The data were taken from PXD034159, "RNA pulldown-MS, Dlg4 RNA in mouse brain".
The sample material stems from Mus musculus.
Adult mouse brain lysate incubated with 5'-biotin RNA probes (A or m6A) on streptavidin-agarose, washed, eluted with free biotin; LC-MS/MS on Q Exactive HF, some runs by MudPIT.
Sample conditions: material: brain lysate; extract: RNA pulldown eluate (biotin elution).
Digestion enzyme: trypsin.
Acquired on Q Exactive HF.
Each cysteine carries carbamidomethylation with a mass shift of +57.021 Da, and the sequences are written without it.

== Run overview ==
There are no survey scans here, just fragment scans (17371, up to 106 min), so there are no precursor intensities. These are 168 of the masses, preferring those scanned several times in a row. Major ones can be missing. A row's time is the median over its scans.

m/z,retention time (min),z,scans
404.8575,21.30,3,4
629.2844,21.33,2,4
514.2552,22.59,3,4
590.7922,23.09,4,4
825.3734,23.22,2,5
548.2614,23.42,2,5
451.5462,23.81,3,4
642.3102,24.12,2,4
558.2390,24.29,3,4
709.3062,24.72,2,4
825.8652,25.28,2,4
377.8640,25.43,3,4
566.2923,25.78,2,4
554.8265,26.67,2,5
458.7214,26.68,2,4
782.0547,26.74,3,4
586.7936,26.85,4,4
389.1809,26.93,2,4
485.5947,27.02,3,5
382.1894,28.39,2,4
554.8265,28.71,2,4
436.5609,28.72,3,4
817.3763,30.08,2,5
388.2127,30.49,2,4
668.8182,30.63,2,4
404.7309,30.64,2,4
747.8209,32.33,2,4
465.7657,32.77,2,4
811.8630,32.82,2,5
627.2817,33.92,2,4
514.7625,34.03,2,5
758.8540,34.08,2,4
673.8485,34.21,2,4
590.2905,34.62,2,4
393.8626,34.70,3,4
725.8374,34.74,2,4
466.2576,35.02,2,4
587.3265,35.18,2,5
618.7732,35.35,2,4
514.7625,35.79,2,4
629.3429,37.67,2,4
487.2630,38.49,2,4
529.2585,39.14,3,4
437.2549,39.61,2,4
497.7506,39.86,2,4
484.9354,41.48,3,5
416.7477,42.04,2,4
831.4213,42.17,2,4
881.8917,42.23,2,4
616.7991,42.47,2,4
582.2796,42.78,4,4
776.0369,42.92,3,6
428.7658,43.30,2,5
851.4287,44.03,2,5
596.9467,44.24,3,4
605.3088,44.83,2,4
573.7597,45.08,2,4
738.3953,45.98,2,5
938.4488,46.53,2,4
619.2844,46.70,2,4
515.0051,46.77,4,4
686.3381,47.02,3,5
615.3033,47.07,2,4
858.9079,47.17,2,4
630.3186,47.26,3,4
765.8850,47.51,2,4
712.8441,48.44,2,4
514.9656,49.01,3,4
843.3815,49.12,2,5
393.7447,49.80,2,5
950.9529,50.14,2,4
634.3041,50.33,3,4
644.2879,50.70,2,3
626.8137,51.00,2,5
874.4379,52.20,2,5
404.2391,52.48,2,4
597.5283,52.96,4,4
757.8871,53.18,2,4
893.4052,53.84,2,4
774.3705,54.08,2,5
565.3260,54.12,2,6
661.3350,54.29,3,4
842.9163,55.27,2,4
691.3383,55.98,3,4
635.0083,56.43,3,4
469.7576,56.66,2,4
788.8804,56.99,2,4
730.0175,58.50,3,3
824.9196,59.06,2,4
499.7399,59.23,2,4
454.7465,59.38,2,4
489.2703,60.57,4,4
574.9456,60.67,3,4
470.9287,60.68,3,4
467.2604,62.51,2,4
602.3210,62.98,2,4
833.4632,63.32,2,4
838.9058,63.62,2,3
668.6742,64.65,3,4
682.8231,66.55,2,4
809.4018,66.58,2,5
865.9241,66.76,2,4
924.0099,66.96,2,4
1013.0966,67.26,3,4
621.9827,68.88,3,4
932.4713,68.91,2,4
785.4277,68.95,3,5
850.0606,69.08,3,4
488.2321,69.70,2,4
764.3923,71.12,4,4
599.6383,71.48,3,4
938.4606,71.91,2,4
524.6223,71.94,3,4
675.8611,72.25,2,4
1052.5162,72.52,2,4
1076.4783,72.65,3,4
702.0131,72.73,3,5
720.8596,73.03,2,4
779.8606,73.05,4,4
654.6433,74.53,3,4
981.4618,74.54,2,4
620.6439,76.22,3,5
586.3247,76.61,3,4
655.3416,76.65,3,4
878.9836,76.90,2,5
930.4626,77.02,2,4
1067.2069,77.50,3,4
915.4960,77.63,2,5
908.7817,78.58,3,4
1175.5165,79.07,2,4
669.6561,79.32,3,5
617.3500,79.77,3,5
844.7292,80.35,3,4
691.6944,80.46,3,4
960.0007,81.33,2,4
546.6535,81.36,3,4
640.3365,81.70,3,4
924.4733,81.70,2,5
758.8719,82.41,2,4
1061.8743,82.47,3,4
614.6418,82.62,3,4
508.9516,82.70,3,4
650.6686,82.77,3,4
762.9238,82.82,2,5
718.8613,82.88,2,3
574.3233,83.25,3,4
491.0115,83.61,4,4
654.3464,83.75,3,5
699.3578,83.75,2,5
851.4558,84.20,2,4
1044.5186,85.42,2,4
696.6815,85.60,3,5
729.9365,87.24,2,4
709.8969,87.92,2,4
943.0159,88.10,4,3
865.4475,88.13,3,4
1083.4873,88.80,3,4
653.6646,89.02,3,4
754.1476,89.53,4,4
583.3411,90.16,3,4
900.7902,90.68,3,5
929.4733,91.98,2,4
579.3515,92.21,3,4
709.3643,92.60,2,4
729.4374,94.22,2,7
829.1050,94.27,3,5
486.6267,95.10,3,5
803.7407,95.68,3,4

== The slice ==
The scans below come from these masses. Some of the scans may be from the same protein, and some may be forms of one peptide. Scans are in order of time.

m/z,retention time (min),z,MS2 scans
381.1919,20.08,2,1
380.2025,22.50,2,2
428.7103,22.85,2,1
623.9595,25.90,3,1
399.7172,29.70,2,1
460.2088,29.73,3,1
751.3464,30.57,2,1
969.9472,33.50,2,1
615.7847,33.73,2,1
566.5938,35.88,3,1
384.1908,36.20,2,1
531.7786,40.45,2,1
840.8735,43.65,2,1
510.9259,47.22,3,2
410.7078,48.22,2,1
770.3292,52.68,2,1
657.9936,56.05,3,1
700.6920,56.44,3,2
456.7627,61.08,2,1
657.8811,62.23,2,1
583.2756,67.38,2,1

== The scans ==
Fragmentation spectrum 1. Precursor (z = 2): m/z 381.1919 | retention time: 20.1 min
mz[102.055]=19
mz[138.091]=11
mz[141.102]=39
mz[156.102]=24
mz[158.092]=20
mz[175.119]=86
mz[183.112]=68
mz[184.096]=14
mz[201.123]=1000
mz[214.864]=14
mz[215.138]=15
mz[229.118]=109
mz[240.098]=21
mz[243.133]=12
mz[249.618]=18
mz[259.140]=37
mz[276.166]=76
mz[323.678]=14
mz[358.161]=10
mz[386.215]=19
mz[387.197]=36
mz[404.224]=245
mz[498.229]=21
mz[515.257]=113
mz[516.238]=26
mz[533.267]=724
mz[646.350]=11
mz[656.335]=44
Peak identities: 175.119 = y_1 | 404.224 = y_4 | 533.267 = y_5 | 646.350 = y_6 | 323.678 = y_6^2 | 229.118 = b_2 | 358.161 = b_3 | 158.092 = y_1-17 | 386.215 = y_4-18 | 387.197 = y_4-17 | 515.257 = y_5-18 | 201.123 = a_2 | 215.138 = internal LE-28 | 243.133 = internal LE | 102.055 = imm E
Hits:
#1 DLETGAR (99%)
Protein: AT-rich interactive domain-containing protein 1B (Arid1b, E9Q4N7)

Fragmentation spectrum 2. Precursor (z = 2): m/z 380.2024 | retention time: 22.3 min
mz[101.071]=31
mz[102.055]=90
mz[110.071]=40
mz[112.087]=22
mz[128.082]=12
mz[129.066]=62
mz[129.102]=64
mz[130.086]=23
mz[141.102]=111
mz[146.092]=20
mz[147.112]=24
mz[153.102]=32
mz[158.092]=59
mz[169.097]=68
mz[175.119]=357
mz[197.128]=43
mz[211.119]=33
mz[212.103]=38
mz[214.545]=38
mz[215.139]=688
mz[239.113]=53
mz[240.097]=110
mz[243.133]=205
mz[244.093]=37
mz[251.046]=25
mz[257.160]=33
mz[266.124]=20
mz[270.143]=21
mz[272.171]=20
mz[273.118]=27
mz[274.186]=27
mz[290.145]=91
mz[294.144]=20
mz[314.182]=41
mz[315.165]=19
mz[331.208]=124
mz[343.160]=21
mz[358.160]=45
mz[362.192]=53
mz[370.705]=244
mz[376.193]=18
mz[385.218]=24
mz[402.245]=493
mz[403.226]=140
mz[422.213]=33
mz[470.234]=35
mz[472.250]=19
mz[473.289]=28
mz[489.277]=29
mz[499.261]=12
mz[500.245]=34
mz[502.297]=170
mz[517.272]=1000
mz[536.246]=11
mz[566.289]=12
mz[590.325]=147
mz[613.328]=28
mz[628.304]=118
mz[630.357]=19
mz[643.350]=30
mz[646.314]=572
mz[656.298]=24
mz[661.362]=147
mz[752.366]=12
Peak identities: 175.119 = y_1 | 274.186 = y_2 | 403.226 = y_3 | 517.272 = y_5 | 646.314 = y_6 | 243.133 = b_2 | 158.092 = y_1-17 | 257.160 = y_2-17 | 385.218 = y_3-18 | 499.261 = y_5-18 | 500.245 = y_5-17 | 628.304 = y_6-18 | 215.139 = a_2 | 244.093 = internal EGG | 343.160 = internal GGEV | 102.055 = imm E | 112.087 = imm R-17
Hits:
#1 LEGGEVR (95%)
Protein: Coiled-coil domain containing 187 (Ccdc187, A0A2I3BPI0)

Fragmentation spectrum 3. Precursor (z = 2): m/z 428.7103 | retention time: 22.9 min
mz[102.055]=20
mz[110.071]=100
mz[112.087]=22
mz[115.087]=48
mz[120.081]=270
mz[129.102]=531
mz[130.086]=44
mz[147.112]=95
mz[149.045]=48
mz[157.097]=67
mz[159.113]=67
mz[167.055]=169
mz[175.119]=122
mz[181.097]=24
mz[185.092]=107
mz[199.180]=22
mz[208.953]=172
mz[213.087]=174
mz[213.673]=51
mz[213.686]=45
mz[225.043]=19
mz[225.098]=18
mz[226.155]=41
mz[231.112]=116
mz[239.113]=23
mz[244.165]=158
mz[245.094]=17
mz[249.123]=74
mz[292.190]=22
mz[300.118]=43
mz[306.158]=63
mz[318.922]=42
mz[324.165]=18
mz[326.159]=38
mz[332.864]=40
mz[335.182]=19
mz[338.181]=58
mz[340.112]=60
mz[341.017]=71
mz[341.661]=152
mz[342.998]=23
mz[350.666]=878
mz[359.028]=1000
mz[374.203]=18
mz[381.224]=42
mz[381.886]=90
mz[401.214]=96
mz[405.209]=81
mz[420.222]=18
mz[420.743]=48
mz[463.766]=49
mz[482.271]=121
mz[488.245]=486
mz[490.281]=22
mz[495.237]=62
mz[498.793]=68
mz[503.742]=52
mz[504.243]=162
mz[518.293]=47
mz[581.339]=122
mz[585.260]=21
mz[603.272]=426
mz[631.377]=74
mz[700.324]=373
Peak identities: 175.119 = y_1 | 401.214 = y_3 | 488.245 = y_4 | 603.272 = y_5 | 700.324 = y_6 | 350.666 = y_6^2 | 157.097 = b_2 | 585.260 = y_5-18 | 341.661 = y_6-18^2 | 129.102 = a_2 | 226.155 = a_3 | 185.092 = internal SP | 213.087 = internal PD | 300.118 = internal PDS | 102.055 = imm E | 112.087 = imm R-17
Hits:
#1 GVPDSPER (99%)
Protein: Glutamate decarboxylase 1 (Gad1, P48318)

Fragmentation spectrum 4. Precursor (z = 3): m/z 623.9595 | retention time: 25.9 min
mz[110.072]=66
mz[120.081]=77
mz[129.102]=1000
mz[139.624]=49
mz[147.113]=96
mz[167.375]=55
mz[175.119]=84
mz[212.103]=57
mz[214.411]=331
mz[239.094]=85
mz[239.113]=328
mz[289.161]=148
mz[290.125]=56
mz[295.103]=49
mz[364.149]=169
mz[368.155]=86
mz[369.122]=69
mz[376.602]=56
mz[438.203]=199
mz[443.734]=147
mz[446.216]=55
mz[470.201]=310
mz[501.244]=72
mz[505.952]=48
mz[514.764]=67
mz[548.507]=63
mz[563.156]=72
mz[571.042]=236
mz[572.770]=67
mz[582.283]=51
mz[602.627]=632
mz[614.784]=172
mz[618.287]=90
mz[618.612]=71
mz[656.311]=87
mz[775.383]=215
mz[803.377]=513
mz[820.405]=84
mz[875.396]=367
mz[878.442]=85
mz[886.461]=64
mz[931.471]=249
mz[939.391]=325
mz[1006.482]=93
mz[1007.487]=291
Peak identities: 175.119 = y_1 | 289.161 = y_2 | 939.391 = y_7 | 470.201 = y_7^2 | 656.311 = b_6 | 803.377 = b_7 | 931.471 = b_8 | 514.764 = b_9^2 | 501.244 = y_4-64 | 875.396 = y_7-64 | 438.203 = y_7-64^2 | 775.383 = a_7 | 602.627 = prec-64^3 | 618.287 = prec-17^3 | 120.081 = imm F
Hits:
#1 RQQEGGFKPNYM[Oxidation]ENR (90%)
Protein: Paraspeckle component 1 (Pspc1, Q8R326)

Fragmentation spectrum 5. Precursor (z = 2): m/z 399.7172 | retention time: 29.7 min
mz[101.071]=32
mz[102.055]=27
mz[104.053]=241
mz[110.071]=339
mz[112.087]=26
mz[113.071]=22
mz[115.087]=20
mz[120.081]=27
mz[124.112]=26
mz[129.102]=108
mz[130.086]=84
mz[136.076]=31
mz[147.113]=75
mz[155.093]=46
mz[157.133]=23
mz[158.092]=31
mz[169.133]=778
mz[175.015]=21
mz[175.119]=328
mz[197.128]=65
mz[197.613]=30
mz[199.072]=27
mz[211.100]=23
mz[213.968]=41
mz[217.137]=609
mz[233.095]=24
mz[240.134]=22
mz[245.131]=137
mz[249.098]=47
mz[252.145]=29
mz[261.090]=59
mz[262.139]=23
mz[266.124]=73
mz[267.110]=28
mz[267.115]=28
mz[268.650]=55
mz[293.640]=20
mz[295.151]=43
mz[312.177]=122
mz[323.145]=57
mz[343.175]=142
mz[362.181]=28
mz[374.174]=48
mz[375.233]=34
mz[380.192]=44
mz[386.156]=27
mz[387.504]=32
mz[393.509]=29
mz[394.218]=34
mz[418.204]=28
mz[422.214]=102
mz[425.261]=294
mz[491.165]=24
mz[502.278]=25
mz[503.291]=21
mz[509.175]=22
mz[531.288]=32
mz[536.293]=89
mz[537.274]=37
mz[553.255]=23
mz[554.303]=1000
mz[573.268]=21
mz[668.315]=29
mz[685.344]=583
Peak identities: no ion series assigned
Hits: not identified

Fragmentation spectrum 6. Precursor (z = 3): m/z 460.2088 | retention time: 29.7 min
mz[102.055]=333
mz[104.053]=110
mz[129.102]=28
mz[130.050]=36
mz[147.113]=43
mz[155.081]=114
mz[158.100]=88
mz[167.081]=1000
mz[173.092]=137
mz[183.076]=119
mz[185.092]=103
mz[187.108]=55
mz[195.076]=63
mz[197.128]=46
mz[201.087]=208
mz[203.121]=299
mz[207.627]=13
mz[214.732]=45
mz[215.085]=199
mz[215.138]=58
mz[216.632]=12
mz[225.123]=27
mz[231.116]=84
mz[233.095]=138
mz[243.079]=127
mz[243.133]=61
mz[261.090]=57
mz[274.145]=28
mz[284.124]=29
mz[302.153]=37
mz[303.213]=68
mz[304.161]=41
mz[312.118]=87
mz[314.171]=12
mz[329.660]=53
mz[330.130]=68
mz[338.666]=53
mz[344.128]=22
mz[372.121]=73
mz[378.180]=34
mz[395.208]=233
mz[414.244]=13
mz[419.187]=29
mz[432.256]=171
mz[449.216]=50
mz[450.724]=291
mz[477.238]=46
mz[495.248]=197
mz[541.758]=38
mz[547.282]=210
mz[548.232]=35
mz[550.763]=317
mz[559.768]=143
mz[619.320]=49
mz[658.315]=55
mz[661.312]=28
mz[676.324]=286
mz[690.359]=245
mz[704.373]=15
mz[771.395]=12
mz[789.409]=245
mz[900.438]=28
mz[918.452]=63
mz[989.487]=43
Peak identities: 147.113 = y_1 | 303.213 = y_2 | 432.256 = y_3 | 216.632 = y_3^2 | 547.282 = y_4 | 274.145 = y_4^2 | 676.324 = y_5 | 338.666 = y_5^2 | 789.409 = y_6 | 395.208 = y_6^2 | 918.452 = y_7 | 989.487 = y_8 | 495.248 = y_8^2 | 559.768 = y_9^2 | 261.090 = b_2 | 129.102 = y_1-18 | 414.244 = y_3-18 | 207.627 = y_3-18^2 | 658.315 = y_5-18 | 329.660 = y_5-18^2 | 771.395 = y_6-18 | 900.438 = y_7-18 | 450.724 = y_7-18^2 | 550.763 = y_9-18^2 | 243.079 = b_2-18 | 372.121 = b_3-18 | 102.055 = a_1 | 233.095 = a_2 | 173.092 = internal EA-28 | 183.076 = internal EA-18 | 201.087 = internal EA | 215.138 = internal EL-28 | 225.123 = internal EL-18 | 243.133 = internal EL | 312.118 = internal EAE-18 | 314.171 = internal AEL | 330.130 = internal EAE | 104.053 = imm M
Hits:
#1 EMEAELEDERK (99%)
Protein: Myosin-9 (Myh9, Q8VDD5)
Probable second peptide in the scan: MVAAVACAK/2 at m/z 460.74, with 231.116 = b_2 | 302.153 = b_3 | 378.180 = y_3 | 449.216 = y_4 | 619.320 = y_6 | 690.359 = y_7

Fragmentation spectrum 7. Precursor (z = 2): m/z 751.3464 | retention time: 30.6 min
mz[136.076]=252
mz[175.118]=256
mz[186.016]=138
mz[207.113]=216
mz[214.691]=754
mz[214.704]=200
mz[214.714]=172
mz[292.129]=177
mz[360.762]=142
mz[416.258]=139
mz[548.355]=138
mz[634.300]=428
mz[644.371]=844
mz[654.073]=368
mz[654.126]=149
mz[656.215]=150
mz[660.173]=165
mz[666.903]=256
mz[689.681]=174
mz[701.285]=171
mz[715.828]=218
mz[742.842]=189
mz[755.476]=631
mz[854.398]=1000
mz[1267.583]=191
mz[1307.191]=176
Peak identities: 175.118 = y_1 | 854.398 = y_7 | 1267.583 = y_11 | 634.300 = y_11^2 | 715.828 = y_12^2 | 292.129 = b_3 | 207.113 = a_2 | 742.842 = prec-17^2 | 136.076 = imm Y
Hits:
#1 AYGENIGYSEKDR (90%)
Protein: Sodium/potassium-transporting ATPase subunit beta-1 (Atp1b1, P14094)

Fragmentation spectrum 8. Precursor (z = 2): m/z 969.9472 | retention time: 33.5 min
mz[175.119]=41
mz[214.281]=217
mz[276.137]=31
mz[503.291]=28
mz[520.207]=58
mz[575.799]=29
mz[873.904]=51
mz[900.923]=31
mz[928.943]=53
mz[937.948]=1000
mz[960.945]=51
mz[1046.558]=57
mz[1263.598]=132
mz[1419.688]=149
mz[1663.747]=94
Peak identities: 175.119 = y_1 | 503.291 = y_4 | 1263.598 = y_11 | 1419.688 = y_13 | 1663.747 = y_15 | 276.137 = b_2 | 520.207 = b_4 | 937.948 = prec-64^2 | 960.945 = prec-18^2
Hits:
#1 KM[Oxidation]EDGVGCLETAEEAKR (90%)
Protein: Myosin-9 (Myh9, Q8VDD5)

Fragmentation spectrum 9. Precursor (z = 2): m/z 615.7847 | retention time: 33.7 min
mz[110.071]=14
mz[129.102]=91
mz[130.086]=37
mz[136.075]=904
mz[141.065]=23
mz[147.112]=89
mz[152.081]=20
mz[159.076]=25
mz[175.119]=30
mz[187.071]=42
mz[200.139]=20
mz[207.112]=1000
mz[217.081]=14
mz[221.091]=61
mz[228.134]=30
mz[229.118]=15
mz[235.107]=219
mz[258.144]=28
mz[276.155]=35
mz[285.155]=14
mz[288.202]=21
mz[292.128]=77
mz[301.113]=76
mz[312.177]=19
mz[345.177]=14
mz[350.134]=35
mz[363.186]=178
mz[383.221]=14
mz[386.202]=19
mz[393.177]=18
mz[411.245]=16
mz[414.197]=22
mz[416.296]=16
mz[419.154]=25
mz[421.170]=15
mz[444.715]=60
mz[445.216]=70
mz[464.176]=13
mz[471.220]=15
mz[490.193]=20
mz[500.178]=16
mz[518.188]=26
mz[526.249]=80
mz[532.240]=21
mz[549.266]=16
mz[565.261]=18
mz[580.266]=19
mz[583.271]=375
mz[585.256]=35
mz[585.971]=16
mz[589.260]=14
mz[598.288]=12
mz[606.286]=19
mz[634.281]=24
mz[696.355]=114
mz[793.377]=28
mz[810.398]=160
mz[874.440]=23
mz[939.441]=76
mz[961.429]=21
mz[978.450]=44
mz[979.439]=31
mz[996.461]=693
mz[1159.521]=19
Compared with scan 7, this peptide measures about 271.12 Da lighter. Recurring here: scan 7's b_3. Shifted by that mass, divided by the ion's charge: scan 7's y_7 to 583.271 (y_5 here), y_11 to 996.461 (y_9 here), y_12^2 to 580.266 (y_10^2 here).
Peak identities: 147.112 = y_1 | 276.155 = y_2 | 363.186 = y_3 | 526.249 = y_4 | 583.271 = y_5 | 696.355 = y_6 | 810.398 = y_7 | 939.441 = y_8 | 996.461 = y_9 | 1159.521 = y_10 | 580.266 = y_10^2 | 235.107 = b_2 | 292.128 = b_3 | 421.170 = b_4 | 129.102 = y_1-18 | 130.086 = y_1-17 | 258.144 = y_2-18 | 345.177 = y_3-18 | 565.261 = y_5-18 | 793.377 = y_7-17 | 978.450 = y_9-18 | 979.439 = y_9-17 | 518.188 = b_5-17 | 207.112 = a_2 | 393.177 = a_4 | 159.076 = internal GE-28 | 187.071 = internal GE | 200.139 = internal NI-28 | 217.081 = internal SE | 221.091 = internal YG | 228.134 = internal NI | 285.155 = internal NIG | 301.113 = internal GEN | 350.134 = internal YGE | 414.197 = internal GENI | 464.176 = internal YGEN | 136.075 = imm Y
Hits:
#1 AYGENIGYSEK (99%)
Protein: Sodium/potassium-transporting ATPase subunit beta-1 (Atp1b1, P14094)

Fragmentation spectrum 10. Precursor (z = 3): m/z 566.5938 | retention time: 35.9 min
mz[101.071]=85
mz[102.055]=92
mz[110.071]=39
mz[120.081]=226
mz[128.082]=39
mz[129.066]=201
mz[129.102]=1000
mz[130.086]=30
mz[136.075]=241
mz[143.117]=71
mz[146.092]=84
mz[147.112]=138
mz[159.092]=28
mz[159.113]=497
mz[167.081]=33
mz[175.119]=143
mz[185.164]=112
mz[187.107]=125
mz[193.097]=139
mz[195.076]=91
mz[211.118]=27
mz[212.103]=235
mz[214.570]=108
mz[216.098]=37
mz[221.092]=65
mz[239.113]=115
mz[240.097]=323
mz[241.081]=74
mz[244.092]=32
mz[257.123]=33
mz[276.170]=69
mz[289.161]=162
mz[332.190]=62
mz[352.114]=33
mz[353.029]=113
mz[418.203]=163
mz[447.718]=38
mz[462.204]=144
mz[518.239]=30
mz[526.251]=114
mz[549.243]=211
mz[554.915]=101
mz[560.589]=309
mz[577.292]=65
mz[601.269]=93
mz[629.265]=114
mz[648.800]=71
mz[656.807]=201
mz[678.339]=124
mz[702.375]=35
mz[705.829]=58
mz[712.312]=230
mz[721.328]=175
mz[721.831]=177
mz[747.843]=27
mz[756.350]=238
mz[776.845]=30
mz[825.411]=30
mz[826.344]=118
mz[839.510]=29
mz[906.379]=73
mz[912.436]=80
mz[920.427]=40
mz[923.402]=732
Peak identities: 175.119 = y_1 | 289.161 = y_2 | 418.203 = y_3 | 549.243 = y_4 | 712.312 = y_5 | 826.344 = y_6 | 923.402 = y_7 | 462.204 = y_7^2 | 526.251 = y_8^2 | 656.807 = y_11^2 | 721.328 = y_12^2 | 257.123 = b_2 | 906.379 = y_7-17 | 776.845 = y_13-17^2 | 239.113 = b_2-18 | 240.097 = b_2-17 | 629.265 = b_6-18 | 101.071 = a_1 | 560.589 = prec-18^3 | 212.103 = internal PN | 216.098 = internal EN-28 | 244.092 = internal EN | 276.170 = internal FK | 102.055 = imm E | 120.081 = imm F | 136.075 = imm Y | 721.831 = y_12^2 isotope
Hits:
#1 QQEGGFKPNYMENR (99%)
Protein: Paraspeckle component 1 (Pspc1, Q8R326)

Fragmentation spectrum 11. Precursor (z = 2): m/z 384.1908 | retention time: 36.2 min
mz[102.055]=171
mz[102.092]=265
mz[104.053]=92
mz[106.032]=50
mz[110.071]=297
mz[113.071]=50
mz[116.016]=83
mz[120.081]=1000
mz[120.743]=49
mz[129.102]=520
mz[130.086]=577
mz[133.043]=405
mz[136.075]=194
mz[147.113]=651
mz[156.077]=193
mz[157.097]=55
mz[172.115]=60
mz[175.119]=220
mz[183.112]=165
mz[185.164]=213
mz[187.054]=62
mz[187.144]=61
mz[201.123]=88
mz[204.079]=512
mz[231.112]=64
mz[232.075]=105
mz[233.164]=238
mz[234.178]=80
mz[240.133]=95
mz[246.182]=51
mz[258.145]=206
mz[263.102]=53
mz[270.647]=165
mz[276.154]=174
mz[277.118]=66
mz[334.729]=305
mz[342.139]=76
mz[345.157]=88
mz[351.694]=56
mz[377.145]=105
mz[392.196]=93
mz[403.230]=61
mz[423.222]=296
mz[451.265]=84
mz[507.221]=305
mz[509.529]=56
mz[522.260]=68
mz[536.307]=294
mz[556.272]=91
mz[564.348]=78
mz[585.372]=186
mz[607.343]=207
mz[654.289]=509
Peak identities: no ion series assigned
Hits: no reliable match

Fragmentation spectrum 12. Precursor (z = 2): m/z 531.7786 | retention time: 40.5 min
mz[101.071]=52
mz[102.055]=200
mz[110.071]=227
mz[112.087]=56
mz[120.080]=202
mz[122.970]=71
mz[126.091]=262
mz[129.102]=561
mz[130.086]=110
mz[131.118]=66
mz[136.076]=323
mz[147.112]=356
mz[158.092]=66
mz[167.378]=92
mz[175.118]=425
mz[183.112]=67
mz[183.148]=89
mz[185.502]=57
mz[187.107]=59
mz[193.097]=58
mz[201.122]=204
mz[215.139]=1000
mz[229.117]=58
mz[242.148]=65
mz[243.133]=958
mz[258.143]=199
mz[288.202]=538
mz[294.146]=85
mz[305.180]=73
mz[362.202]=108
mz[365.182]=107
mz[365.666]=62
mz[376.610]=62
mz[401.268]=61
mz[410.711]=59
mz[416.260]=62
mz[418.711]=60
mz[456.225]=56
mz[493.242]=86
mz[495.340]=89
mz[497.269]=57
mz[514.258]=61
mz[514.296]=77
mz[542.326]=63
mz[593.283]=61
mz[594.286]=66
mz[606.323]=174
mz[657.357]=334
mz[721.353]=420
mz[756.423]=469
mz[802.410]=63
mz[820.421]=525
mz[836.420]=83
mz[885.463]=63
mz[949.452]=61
Peak identities: 147.112 = y_1 | 294.146 = y_2 | 365.182 = y_3 | 493.242 = y_4 | 606.323 = y_5 | 721.353 = y_6 | 820.421 = y_7 | 410.711 = y_7^2 | 949.452 = y_8 | 243.133 = b_2 | 129.102 = y_1-18 | 130.086 = y_1-17 | 542.326 = y_5-64 | 657.357 = y_6-64 | 756.423 = y_7-64 | 885.463 = y_8-64 | 215.139 = a_2 | 101.071 = imm Q | 102.055 = imm E
Hits:
#1 LEVN[Deamidated]LQAM[Oxidation]K (99%)
Protein: Myosin-9 (Myh9, Q8VDD5)

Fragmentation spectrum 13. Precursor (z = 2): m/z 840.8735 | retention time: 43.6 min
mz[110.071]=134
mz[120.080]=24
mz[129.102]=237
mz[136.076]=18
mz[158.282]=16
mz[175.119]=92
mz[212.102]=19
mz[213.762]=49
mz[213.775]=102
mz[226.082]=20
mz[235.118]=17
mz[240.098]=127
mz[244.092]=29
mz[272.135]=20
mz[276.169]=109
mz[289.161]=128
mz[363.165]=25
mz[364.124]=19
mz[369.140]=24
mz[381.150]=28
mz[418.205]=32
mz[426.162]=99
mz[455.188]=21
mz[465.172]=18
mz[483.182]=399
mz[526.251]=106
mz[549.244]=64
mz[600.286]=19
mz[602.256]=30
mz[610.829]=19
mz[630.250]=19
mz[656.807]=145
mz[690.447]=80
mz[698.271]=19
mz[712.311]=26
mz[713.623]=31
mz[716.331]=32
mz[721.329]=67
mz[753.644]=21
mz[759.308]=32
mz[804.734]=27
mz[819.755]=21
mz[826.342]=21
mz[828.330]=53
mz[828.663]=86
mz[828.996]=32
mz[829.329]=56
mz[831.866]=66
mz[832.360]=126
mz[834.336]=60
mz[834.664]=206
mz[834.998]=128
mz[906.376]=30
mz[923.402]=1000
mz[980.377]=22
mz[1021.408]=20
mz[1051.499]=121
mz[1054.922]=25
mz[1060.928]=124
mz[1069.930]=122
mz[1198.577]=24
Against scan 10, this peptide measures about 17.03 Da lighter. Shared peaks include that scan's y_2, y_3, y_4, y_5, y_7, y_8^2, y_11^2 and y_12^2. Shifted by that mass: that scan's b_2 to 240.098.
Peak identities: 175.119 = y_1 | 289.161 = y_2 | 418.205 = y_3 | 549.244 = y_4 | 712.311 = y_5 | 923.402 = y_7 | 1051.499 = y_8 | 526.251 = y_8^2 | 656.807 = y_11^2 | 721.329 = y_12^2 | 240.098 = b_2 | 369.140 = b_3 | 426.162 = b_4 | 483.182 = b_5 | 630.250 = b_6 | 272.135 = y_2-17 | 906.376 = y_7-17 | 465.172 = b_5-18 | 212.102 = a_2 | 455.188 = a_5 | 602.256 = a_6 | 831.866 = prec-18^2 | 832.360 = prec-17^2 | 226.082 = internal EN-18 | 244.092 = internal EN | 276.169 = internal FK | 120.080 = imm F | 136.076 = imm Y
Hits:
#1 [Gln->pyro-Glu]-QQEGGFKPNYMENR (99%)
Protein: Paraspeckle component 1 (Pspc1, Q8R326)

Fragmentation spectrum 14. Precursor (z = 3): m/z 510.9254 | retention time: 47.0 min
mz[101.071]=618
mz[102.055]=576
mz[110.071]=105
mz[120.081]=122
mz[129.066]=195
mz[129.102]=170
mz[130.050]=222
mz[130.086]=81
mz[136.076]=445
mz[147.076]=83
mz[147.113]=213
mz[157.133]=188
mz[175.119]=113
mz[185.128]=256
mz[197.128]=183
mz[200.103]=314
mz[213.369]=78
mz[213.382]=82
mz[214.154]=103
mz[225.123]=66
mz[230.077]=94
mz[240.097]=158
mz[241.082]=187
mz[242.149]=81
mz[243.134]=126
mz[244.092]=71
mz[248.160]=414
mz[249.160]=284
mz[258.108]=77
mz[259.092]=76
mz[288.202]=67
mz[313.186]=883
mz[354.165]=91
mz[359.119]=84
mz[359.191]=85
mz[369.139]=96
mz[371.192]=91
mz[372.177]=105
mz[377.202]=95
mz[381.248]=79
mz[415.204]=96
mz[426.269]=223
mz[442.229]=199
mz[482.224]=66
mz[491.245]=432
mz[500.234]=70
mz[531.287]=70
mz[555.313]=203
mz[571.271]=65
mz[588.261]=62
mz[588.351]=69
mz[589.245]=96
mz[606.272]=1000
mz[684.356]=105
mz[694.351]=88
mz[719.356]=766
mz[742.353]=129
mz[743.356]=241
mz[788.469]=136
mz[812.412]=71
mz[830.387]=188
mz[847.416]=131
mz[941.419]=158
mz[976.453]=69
Peak identities: 147.113 = y_1 | 248.160 = y_2 | 377.202 = y_3 | 491.245 = y_4 | 606.272 = y_5 | 719.356 = y_6 | 847.416 = y_7 | 976.453 = y_8 | 185.128 = b_2 | 313.186 = b_3 | 426.269 = b_4 | 555.313 = b_5 | 684.356 = b_6 | 812.412 = b_7 | 129.102 = y_1-18 | 130.086 = y_1-17 | 359.191 = y_3-18 | 588.261 = y_5-18 | 589.245 = y_5-17 | 830.387 = y_7-17 | 415.204 = y_7-18^2 | 157.133 = a_2 | 200.103 = internal AQ | 214.154 = internal QL-28 | 225.123 = internal LE-18 | 230.077 = internal DN | 240.097 = internal EQ-18 | 241.082 = internal EE-18 | 242.149 = internal QL | 243.134 = internal LE | 244.092 = internal NE | 258.108 = internal EQ | 259.092 = internal EE | 354.165 = internal LEE-18 | 359.119 = internal DNE | 371.192 = internal QLE | 372.177 = internal LEE | 442.229 = internal AQLE | 500.234 = internal QLEE | 101.071 = imm Q | 102.055 = imm E
Hits:
#1 IAQLEEQLDNETK (99%)
Protein: Myosin-9 (Myh9, Q8VDD5)

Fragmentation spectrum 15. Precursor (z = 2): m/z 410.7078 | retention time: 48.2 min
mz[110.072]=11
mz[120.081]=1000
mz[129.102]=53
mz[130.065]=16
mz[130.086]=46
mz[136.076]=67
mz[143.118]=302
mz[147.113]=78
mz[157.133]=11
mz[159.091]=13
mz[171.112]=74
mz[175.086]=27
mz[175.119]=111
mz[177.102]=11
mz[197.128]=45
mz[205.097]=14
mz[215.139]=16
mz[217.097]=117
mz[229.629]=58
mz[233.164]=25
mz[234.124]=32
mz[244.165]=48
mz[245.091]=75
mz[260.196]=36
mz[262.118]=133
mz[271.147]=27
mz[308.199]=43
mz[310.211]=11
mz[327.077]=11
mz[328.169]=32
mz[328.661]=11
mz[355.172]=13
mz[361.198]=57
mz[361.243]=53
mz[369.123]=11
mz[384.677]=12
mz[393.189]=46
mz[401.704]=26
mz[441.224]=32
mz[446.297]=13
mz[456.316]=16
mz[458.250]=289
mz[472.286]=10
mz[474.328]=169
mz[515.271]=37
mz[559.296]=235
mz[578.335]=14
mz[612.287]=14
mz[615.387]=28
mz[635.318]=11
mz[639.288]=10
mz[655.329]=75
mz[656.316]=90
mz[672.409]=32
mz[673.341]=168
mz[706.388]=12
Peak identities: 175.119 = y_1 | 361.198 = y_2 | 559.296 = y_4 | 673.341 = y_6 | 205.097 = b_2 | 262.118 = b_3 | 271.147 = y_4-18^2 | 655.329 = y_6-18 | 656.316 = y_6-17 | 328.169 = y_6-18^2 | 328.661 = y_6-17^2 | 177.102 = a_2 | 234.124 = a_3 | 401.704 = prec-18^2 | 120.081 = imm F | 159.091 = imm W
Hits:
#1 FGGPTWR (35%)
#2 GFGPTWR (30%)
#3 GFGTPWR (10%)

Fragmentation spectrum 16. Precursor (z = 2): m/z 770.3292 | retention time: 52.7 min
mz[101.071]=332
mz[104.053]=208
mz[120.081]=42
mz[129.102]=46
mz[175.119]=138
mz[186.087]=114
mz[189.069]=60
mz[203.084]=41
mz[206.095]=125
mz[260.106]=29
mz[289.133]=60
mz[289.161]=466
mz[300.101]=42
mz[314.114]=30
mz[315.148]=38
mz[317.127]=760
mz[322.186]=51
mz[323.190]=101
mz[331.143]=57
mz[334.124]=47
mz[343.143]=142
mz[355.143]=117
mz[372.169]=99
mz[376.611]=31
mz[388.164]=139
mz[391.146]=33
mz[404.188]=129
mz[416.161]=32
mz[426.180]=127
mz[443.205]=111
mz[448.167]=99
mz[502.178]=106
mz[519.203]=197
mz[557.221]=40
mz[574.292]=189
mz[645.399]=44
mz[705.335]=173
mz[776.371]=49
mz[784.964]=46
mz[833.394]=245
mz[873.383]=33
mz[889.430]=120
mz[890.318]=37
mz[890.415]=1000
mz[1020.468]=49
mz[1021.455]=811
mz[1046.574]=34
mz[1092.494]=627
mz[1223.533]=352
Peak identities: no ion series assigned
Hits: unassigned

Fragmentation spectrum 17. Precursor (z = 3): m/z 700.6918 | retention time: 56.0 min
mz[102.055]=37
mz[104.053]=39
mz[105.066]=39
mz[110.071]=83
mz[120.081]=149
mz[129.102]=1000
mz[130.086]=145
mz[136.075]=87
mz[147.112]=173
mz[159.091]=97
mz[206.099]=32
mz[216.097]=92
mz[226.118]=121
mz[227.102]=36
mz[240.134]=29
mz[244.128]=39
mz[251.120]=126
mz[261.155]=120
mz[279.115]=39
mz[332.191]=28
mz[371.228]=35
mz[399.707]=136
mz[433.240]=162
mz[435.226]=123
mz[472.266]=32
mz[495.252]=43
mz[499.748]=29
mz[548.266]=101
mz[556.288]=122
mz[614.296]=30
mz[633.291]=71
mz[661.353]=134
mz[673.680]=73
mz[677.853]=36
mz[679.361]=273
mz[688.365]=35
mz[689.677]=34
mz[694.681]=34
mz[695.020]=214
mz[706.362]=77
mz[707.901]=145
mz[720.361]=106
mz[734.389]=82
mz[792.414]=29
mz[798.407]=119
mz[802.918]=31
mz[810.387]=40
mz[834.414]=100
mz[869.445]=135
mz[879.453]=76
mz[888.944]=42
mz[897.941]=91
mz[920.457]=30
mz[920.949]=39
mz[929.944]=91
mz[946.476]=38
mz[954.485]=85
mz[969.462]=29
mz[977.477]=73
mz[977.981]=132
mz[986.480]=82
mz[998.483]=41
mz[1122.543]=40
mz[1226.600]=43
Peak identities: 147.112 = y_1 | 261.155 = y_2 | 332.191 = y_3 | 433.240 = y_4 | 548.266 = y_5 | 661.353 = y_6 | 798.407 = y_7 | 399.707 = y_7^2 | 869.445 = y_8 | 435.226 = y_8^2 | 998.483 = y_9 | 499.748 = y_9^2 | 556.288 = y_10^2 | 1226.600 = y_11 | 677.853 = y_12^2 | 734.389 = y_13^2 | 929.944 = y_16^2 | 986.480 = y_17^2 | 371.228 = b_3 | 633.291 = b_5 | 495.252 = b_8^2 | 720.361 = b_12^2 | 834.414 = b_14^2 | 920.457 = b_16^2 | 977.477 = b_17^2 | 129.102 = y_1-18 | 130.086 = y_1-17 | 244.128 = y_2-17 | 897.941 = y_16-64^2 | 920.949 = y_16-18^2 | 954.485 = y_17-64^2 | 977.981 = y_17-17^2 | 251.120 = b_4-17^2 | 679.361 = prec-64^3 | 694.681 = prec-18^3 | 695.020 = prec-17^3 | 102.055 = imm E | 104.053 = imm M | 110.071 = imm H
Hits:
#1 KLEM[Oxidation]DLKDLEAHIDTANK (99%)
Protein: Myosin-9 (Myh9, Q8VDD5)

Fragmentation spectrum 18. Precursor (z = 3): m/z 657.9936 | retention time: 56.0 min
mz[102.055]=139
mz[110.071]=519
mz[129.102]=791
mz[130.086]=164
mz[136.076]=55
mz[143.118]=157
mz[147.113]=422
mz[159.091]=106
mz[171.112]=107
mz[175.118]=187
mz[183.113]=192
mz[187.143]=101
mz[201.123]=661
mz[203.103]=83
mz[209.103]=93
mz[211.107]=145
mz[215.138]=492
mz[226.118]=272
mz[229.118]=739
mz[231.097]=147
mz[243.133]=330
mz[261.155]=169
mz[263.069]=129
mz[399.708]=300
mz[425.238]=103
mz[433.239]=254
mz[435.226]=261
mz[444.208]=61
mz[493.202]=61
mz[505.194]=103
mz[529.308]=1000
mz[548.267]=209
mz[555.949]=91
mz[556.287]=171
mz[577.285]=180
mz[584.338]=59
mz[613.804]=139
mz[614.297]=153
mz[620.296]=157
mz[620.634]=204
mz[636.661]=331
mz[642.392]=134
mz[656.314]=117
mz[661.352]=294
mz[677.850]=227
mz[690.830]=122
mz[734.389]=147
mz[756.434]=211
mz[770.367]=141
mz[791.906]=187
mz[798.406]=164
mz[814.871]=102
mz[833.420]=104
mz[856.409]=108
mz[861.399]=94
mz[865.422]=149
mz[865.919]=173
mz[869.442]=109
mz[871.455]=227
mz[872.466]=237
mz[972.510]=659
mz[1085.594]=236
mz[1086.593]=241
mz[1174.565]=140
Relative to scan 17, this peptide measures about 128.09 Da lighter. Recurring here: that scan's y_6, y_7, y_7^2, y_8, y_8^2, y_10^2, y_12^2 and y_13^2. Moved by the same mass, divided by the ion's charge: that scan's b_3 to 243.133 (b_2 here), b_5 to 505.194 (b_4 here), b_12^2 to 656.314 (b_11^2 here), b_14^2 to 770.367 (b_13^2 here), b_16^2 to 856.409 (b_15^2 here).
Peak identities: 147.113 = y_1 | 261.155 = y_2 | 433.239 = y_4 | 548.267 = y_5 | 661.352 = y_6 | 798.406 = y_7 | 399.708 = y_7^2 | 869.442 = y_8 | 435.226 = y_8^2 | 556.287 = y_10^2 | 613.804 = y_11^2 | 677.850 = y_12^2 | 734.389 = y_13^2 | 791.906 = y_14^2 | 865.422 = y_15^2 | 577.285 = y_15^3 | 620.296 = y_16^3 | 243.133 = b_2 | 505.194 = b_4 | 861.399 = b_7 | 1174.565 = b_10 | 656.314 = b_11^2 | 770.367 = b_13^2 | 856.409 = b_15^2 | 129.102 = y_1-18 | 130.086 = y_1-17 | 833.420 = y_15-64^2 | 215.138 = a_2 | 636.661 = prec-64^3 | 102.055 = imm E | 110.071 = imm H | 620.634 = y_16^3 isotope | 865.919 = y_15^2 isotope
Hits:
#1 LEM[Oxidation]DLKDLEAHIDTANK (99%)
Protein: Myosin-9 (Myh9, Q8VDD5)
Probable second peptide in the scan: EVITDNLPGSIR/2 at m/z 657.36, with 175.118 = y_1 | 229.118 = b_2 | 529.308 = y_5 | 642.392 = y_6 | 756.434 = y_7 | 871.455 = y_8 | 972.510 = y_9 | 1085.594 = y_10

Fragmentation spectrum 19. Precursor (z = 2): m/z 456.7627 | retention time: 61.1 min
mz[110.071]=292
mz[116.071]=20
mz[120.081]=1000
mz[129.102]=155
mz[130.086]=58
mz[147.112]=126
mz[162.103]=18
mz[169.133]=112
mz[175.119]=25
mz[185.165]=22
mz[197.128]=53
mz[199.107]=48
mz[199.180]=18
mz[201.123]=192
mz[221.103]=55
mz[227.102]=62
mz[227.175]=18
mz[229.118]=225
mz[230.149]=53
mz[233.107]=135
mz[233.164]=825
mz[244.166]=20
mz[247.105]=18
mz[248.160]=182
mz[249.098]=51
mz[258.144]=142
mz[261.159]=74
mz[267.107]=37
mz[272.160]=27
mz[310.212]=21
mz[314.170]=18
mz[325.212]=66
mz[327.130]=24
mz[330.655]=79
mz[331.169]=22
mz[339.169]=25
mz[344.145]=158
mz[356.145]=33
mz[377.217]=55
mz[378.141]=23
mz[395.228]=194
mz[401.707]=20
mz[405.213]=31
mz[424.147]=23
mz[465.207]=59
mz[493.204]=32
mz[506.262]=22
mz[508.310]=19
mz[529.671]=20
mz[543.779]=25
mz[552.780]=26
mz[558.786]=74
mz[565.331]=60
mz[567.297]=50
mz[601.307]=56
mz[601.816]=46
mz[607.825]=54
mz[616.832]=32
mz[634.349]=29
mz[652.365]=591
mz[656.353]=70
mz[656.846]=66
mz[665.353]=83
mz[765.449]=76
Peak identities: 147.112 = y_1 | 248.160 = y_2 | 395.228 = y_3 | 508.310 = y_4 | 565.331 = y_5 | 652.365 = y_6 | 765.449 = y_7 | 261.159 = b_2 | 405.213 = b_4 | 129.102 = y_1-18 | 130.086 = y_1-17 | 230.149 = y_2-18 | 377.217 = y_3-18 | 634.349 = y_6-18 | 233.164 = a_2 | 201.123 = internal IS | 258.144 = internal ISG | 120.081 = imm F
Hits:
#1 FISGIFTK (99%)
Protein: Arf-GAP with GTPase, ANK repeat and PH domain-containing protein 2 (Agap2, Q3UHD9)

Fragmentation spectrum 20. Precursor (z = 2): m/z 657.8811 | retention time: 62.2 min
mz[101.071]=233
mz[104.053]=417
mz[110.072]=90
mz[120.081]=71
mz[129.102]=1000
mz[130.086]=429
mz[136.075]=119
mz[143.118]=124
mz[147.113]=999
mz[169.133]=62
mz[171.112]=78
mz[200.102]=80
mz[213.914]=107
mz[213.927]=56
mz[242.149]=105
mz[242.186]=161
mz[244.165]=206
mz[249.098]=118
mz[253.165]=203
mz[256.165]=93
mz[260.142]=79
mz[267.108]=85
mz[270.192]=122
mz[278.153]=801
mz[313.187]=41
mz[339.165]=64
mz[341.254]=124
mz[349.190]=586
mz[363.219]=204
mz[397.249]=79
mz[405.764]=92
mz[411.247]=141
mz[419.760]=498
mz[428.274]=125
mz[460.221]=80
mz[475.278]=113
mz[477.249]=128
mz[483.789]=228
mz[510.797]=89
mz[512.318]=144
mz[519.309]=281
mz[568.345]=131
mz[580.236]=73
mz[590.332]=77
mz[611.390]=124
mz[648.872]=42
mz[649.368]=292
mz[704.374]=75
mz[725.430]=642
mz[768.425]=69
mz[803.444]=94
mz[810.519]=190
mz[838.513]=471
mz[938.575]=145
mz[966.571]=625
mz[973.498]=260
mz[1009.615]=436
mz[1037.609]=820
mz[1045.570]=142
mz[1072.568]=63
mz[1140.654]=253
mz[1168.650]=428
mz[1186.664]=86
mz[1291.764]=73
Peak identities: 147.113 = y_1 | 278.153 = y_2 | 349.190 = y_3 | 477.249 = y_4 | 590.332 = y_5 | 704.374 = y_6 | 803.444 = y_7 | 1045.570 = y_9 | 270.192 = b_2 | 512.318 = b_4 | 611.390 = b_5 | 725.430 = b_6 | 363.219 = b_6^2 | 838.513 = b_7 | 419.760 = b_7^2 | 966.571 = b_8 | 483.789 = b_8^2 | 1037.609 = b_9 | 519.309 = b_9^2 | 1168.650 = b_10 | 129.102 = y_1-18 | 130.086 = y_1-17 | 260.142 = y_2-18 | 460.221 = y_4-17 | 253.165 = b_2-17 | 411.247 = b_7-17^2 | 475.278 = b_8-17^2 | 510.797 = b_9-17^2 | 810.519 = a_7 | 938.575 = a_8 | 1009.615 = a_9 | 1140.654 = a_10 | 648.872 = prec-18^2 | 649.368 = prec-17^2 | 200.102 = internal QA | 242.149 = internal LQ | 313.187 = internal LQA | 101.071 = imm Q | 104.053 = imm M
Hits:
#1 LRLEVNLQAMK (99%)
Protein: Myosin-9 (Myh9, Q8VDD5)

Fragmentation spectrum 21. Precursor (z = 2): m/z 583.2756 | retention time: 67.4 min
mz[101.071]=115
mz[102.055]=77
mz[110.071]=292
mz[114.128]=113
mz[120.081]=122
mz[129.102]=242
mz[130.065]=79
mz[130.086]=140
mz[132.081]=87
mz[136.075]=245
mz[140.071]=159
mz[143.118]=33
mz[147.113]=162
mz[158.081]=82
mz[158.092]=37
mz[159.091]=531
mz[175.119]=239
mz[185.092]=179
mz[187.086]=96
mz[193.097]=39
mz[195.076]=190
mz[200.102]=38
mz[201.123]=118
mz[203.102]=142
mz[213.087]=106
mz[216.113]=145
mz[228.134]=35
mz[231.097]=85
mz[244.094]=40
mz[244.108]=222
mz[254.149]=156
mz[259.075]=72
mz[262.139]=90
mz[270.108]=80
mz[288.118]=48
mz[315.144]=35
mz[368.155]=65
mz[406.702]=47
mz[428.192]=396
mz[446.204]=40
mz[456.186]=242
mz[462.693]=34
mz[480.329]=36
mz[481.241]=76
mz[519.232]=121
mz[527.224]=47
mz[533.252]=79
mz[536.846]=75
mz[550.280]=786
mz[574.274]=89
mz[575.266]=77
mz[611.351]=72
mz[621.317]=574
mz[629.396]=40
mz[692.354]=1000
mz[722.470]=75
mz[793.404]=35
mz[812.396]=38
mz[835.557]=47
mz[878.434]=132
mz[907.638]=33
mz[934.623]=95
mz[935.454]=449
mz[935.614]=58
Peak identities: 175.119 = y_1 | 550.280 = y_4 | 621.317 = y_5 | 692.354 = y_6 | 878.434 = y_7 | 935.454 = y_8 | 231.097 = b_2 | 288.118 = b_3 | 158.092 = y_1-17 | 533.252 = y_4-17 | 213.087 = b_2-18 | 270.108 = b_3-18 | 456.186 = b_4-18 | 527.224 = b_5-18 | 102.055 = a_1 | 203.102 = a_2 | 574.274 = prec-18^2 | 216.113 = internal GW-28 | 244.108 = internal GW | 315.144 = internal GWA | 120.081 = imm F | 159.091 = imm W
Hits:
#1 ETGWAAPFMR (99%)
Protein: Synaptophysin (Syp, Q62277)

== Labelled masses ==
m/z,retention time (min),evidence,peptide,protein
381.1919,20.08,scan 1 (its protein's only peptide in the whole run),DLETGAR,Arid1b (rests on one peptide)
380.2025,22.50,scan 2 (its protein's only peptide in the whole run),LEGGEVR,Ccdc187 (rests on one peptide)
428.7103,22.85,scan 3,GVPDSPER,Gad1
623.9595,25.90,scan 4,RQQEGGFKPNYM[Oxidation]ENR,Pspc1
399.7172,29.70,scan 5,not assigned,-
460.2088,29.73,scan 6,EMEAELEDERK,Myh9
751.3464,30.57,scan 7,AYGENIGYSEKDR,Atp1b1
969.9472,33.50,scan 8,KM[Oxidation]EDGVGCLETAEEAKR,Myh9
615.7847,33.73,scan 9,AYGENIGYSEK,Atp1b1
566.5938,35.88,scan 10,QQEGGFKPNYMENR,Pspc1
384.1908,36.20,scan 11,not assigned,-
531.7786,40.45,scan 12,LEVN[Deamidated]LQAM[Oxidation]K,Myh9
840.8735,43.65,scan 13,[Gln->pyro-Glu]-QQEGGFKPNYMENR,Pspc1
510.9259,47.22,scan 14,IAQLEEQLDNETK,Myh9
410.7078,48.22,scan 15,FGGPTWR (only a guess),-
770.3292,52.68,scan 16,not assigned,-
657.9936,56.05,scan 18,LEM[Oxidation]DLKDLEAHIDTANK,Myh9
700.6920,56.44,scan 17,KLEM[Oxidation]DLKDLEAHIDTANK,Myh9
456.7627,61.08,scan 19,FISGIFTK,Agap2
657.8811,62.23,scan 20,LRLEVNLQAMK,Myh9
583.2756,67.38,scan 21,ETGWAAPFMR,Syp

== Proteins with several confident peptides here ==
- Scans 4, 10 and 13: 2 peptides of Paraspeckle component 1 (Pspc1, Q8R326). These scans cover residues 373-387 of its 523 residues.
- Scans 6, 8, 12, 14, 17, 18 and 20: 7 peptides of Myosin-9 (Myh9, Q8VDD5). These scans cover residues 1372-1388, 1556-1566, 1593-1603, 1614-1631 and 1816-1828 of its 1960 residues.
- Scans 7 and 9: 2 peptides of Sodium/potassium-transporting ATPase subunit beta-1 (Atp1b1, P14094). These scans cover residues 279-291 of its 304 residues.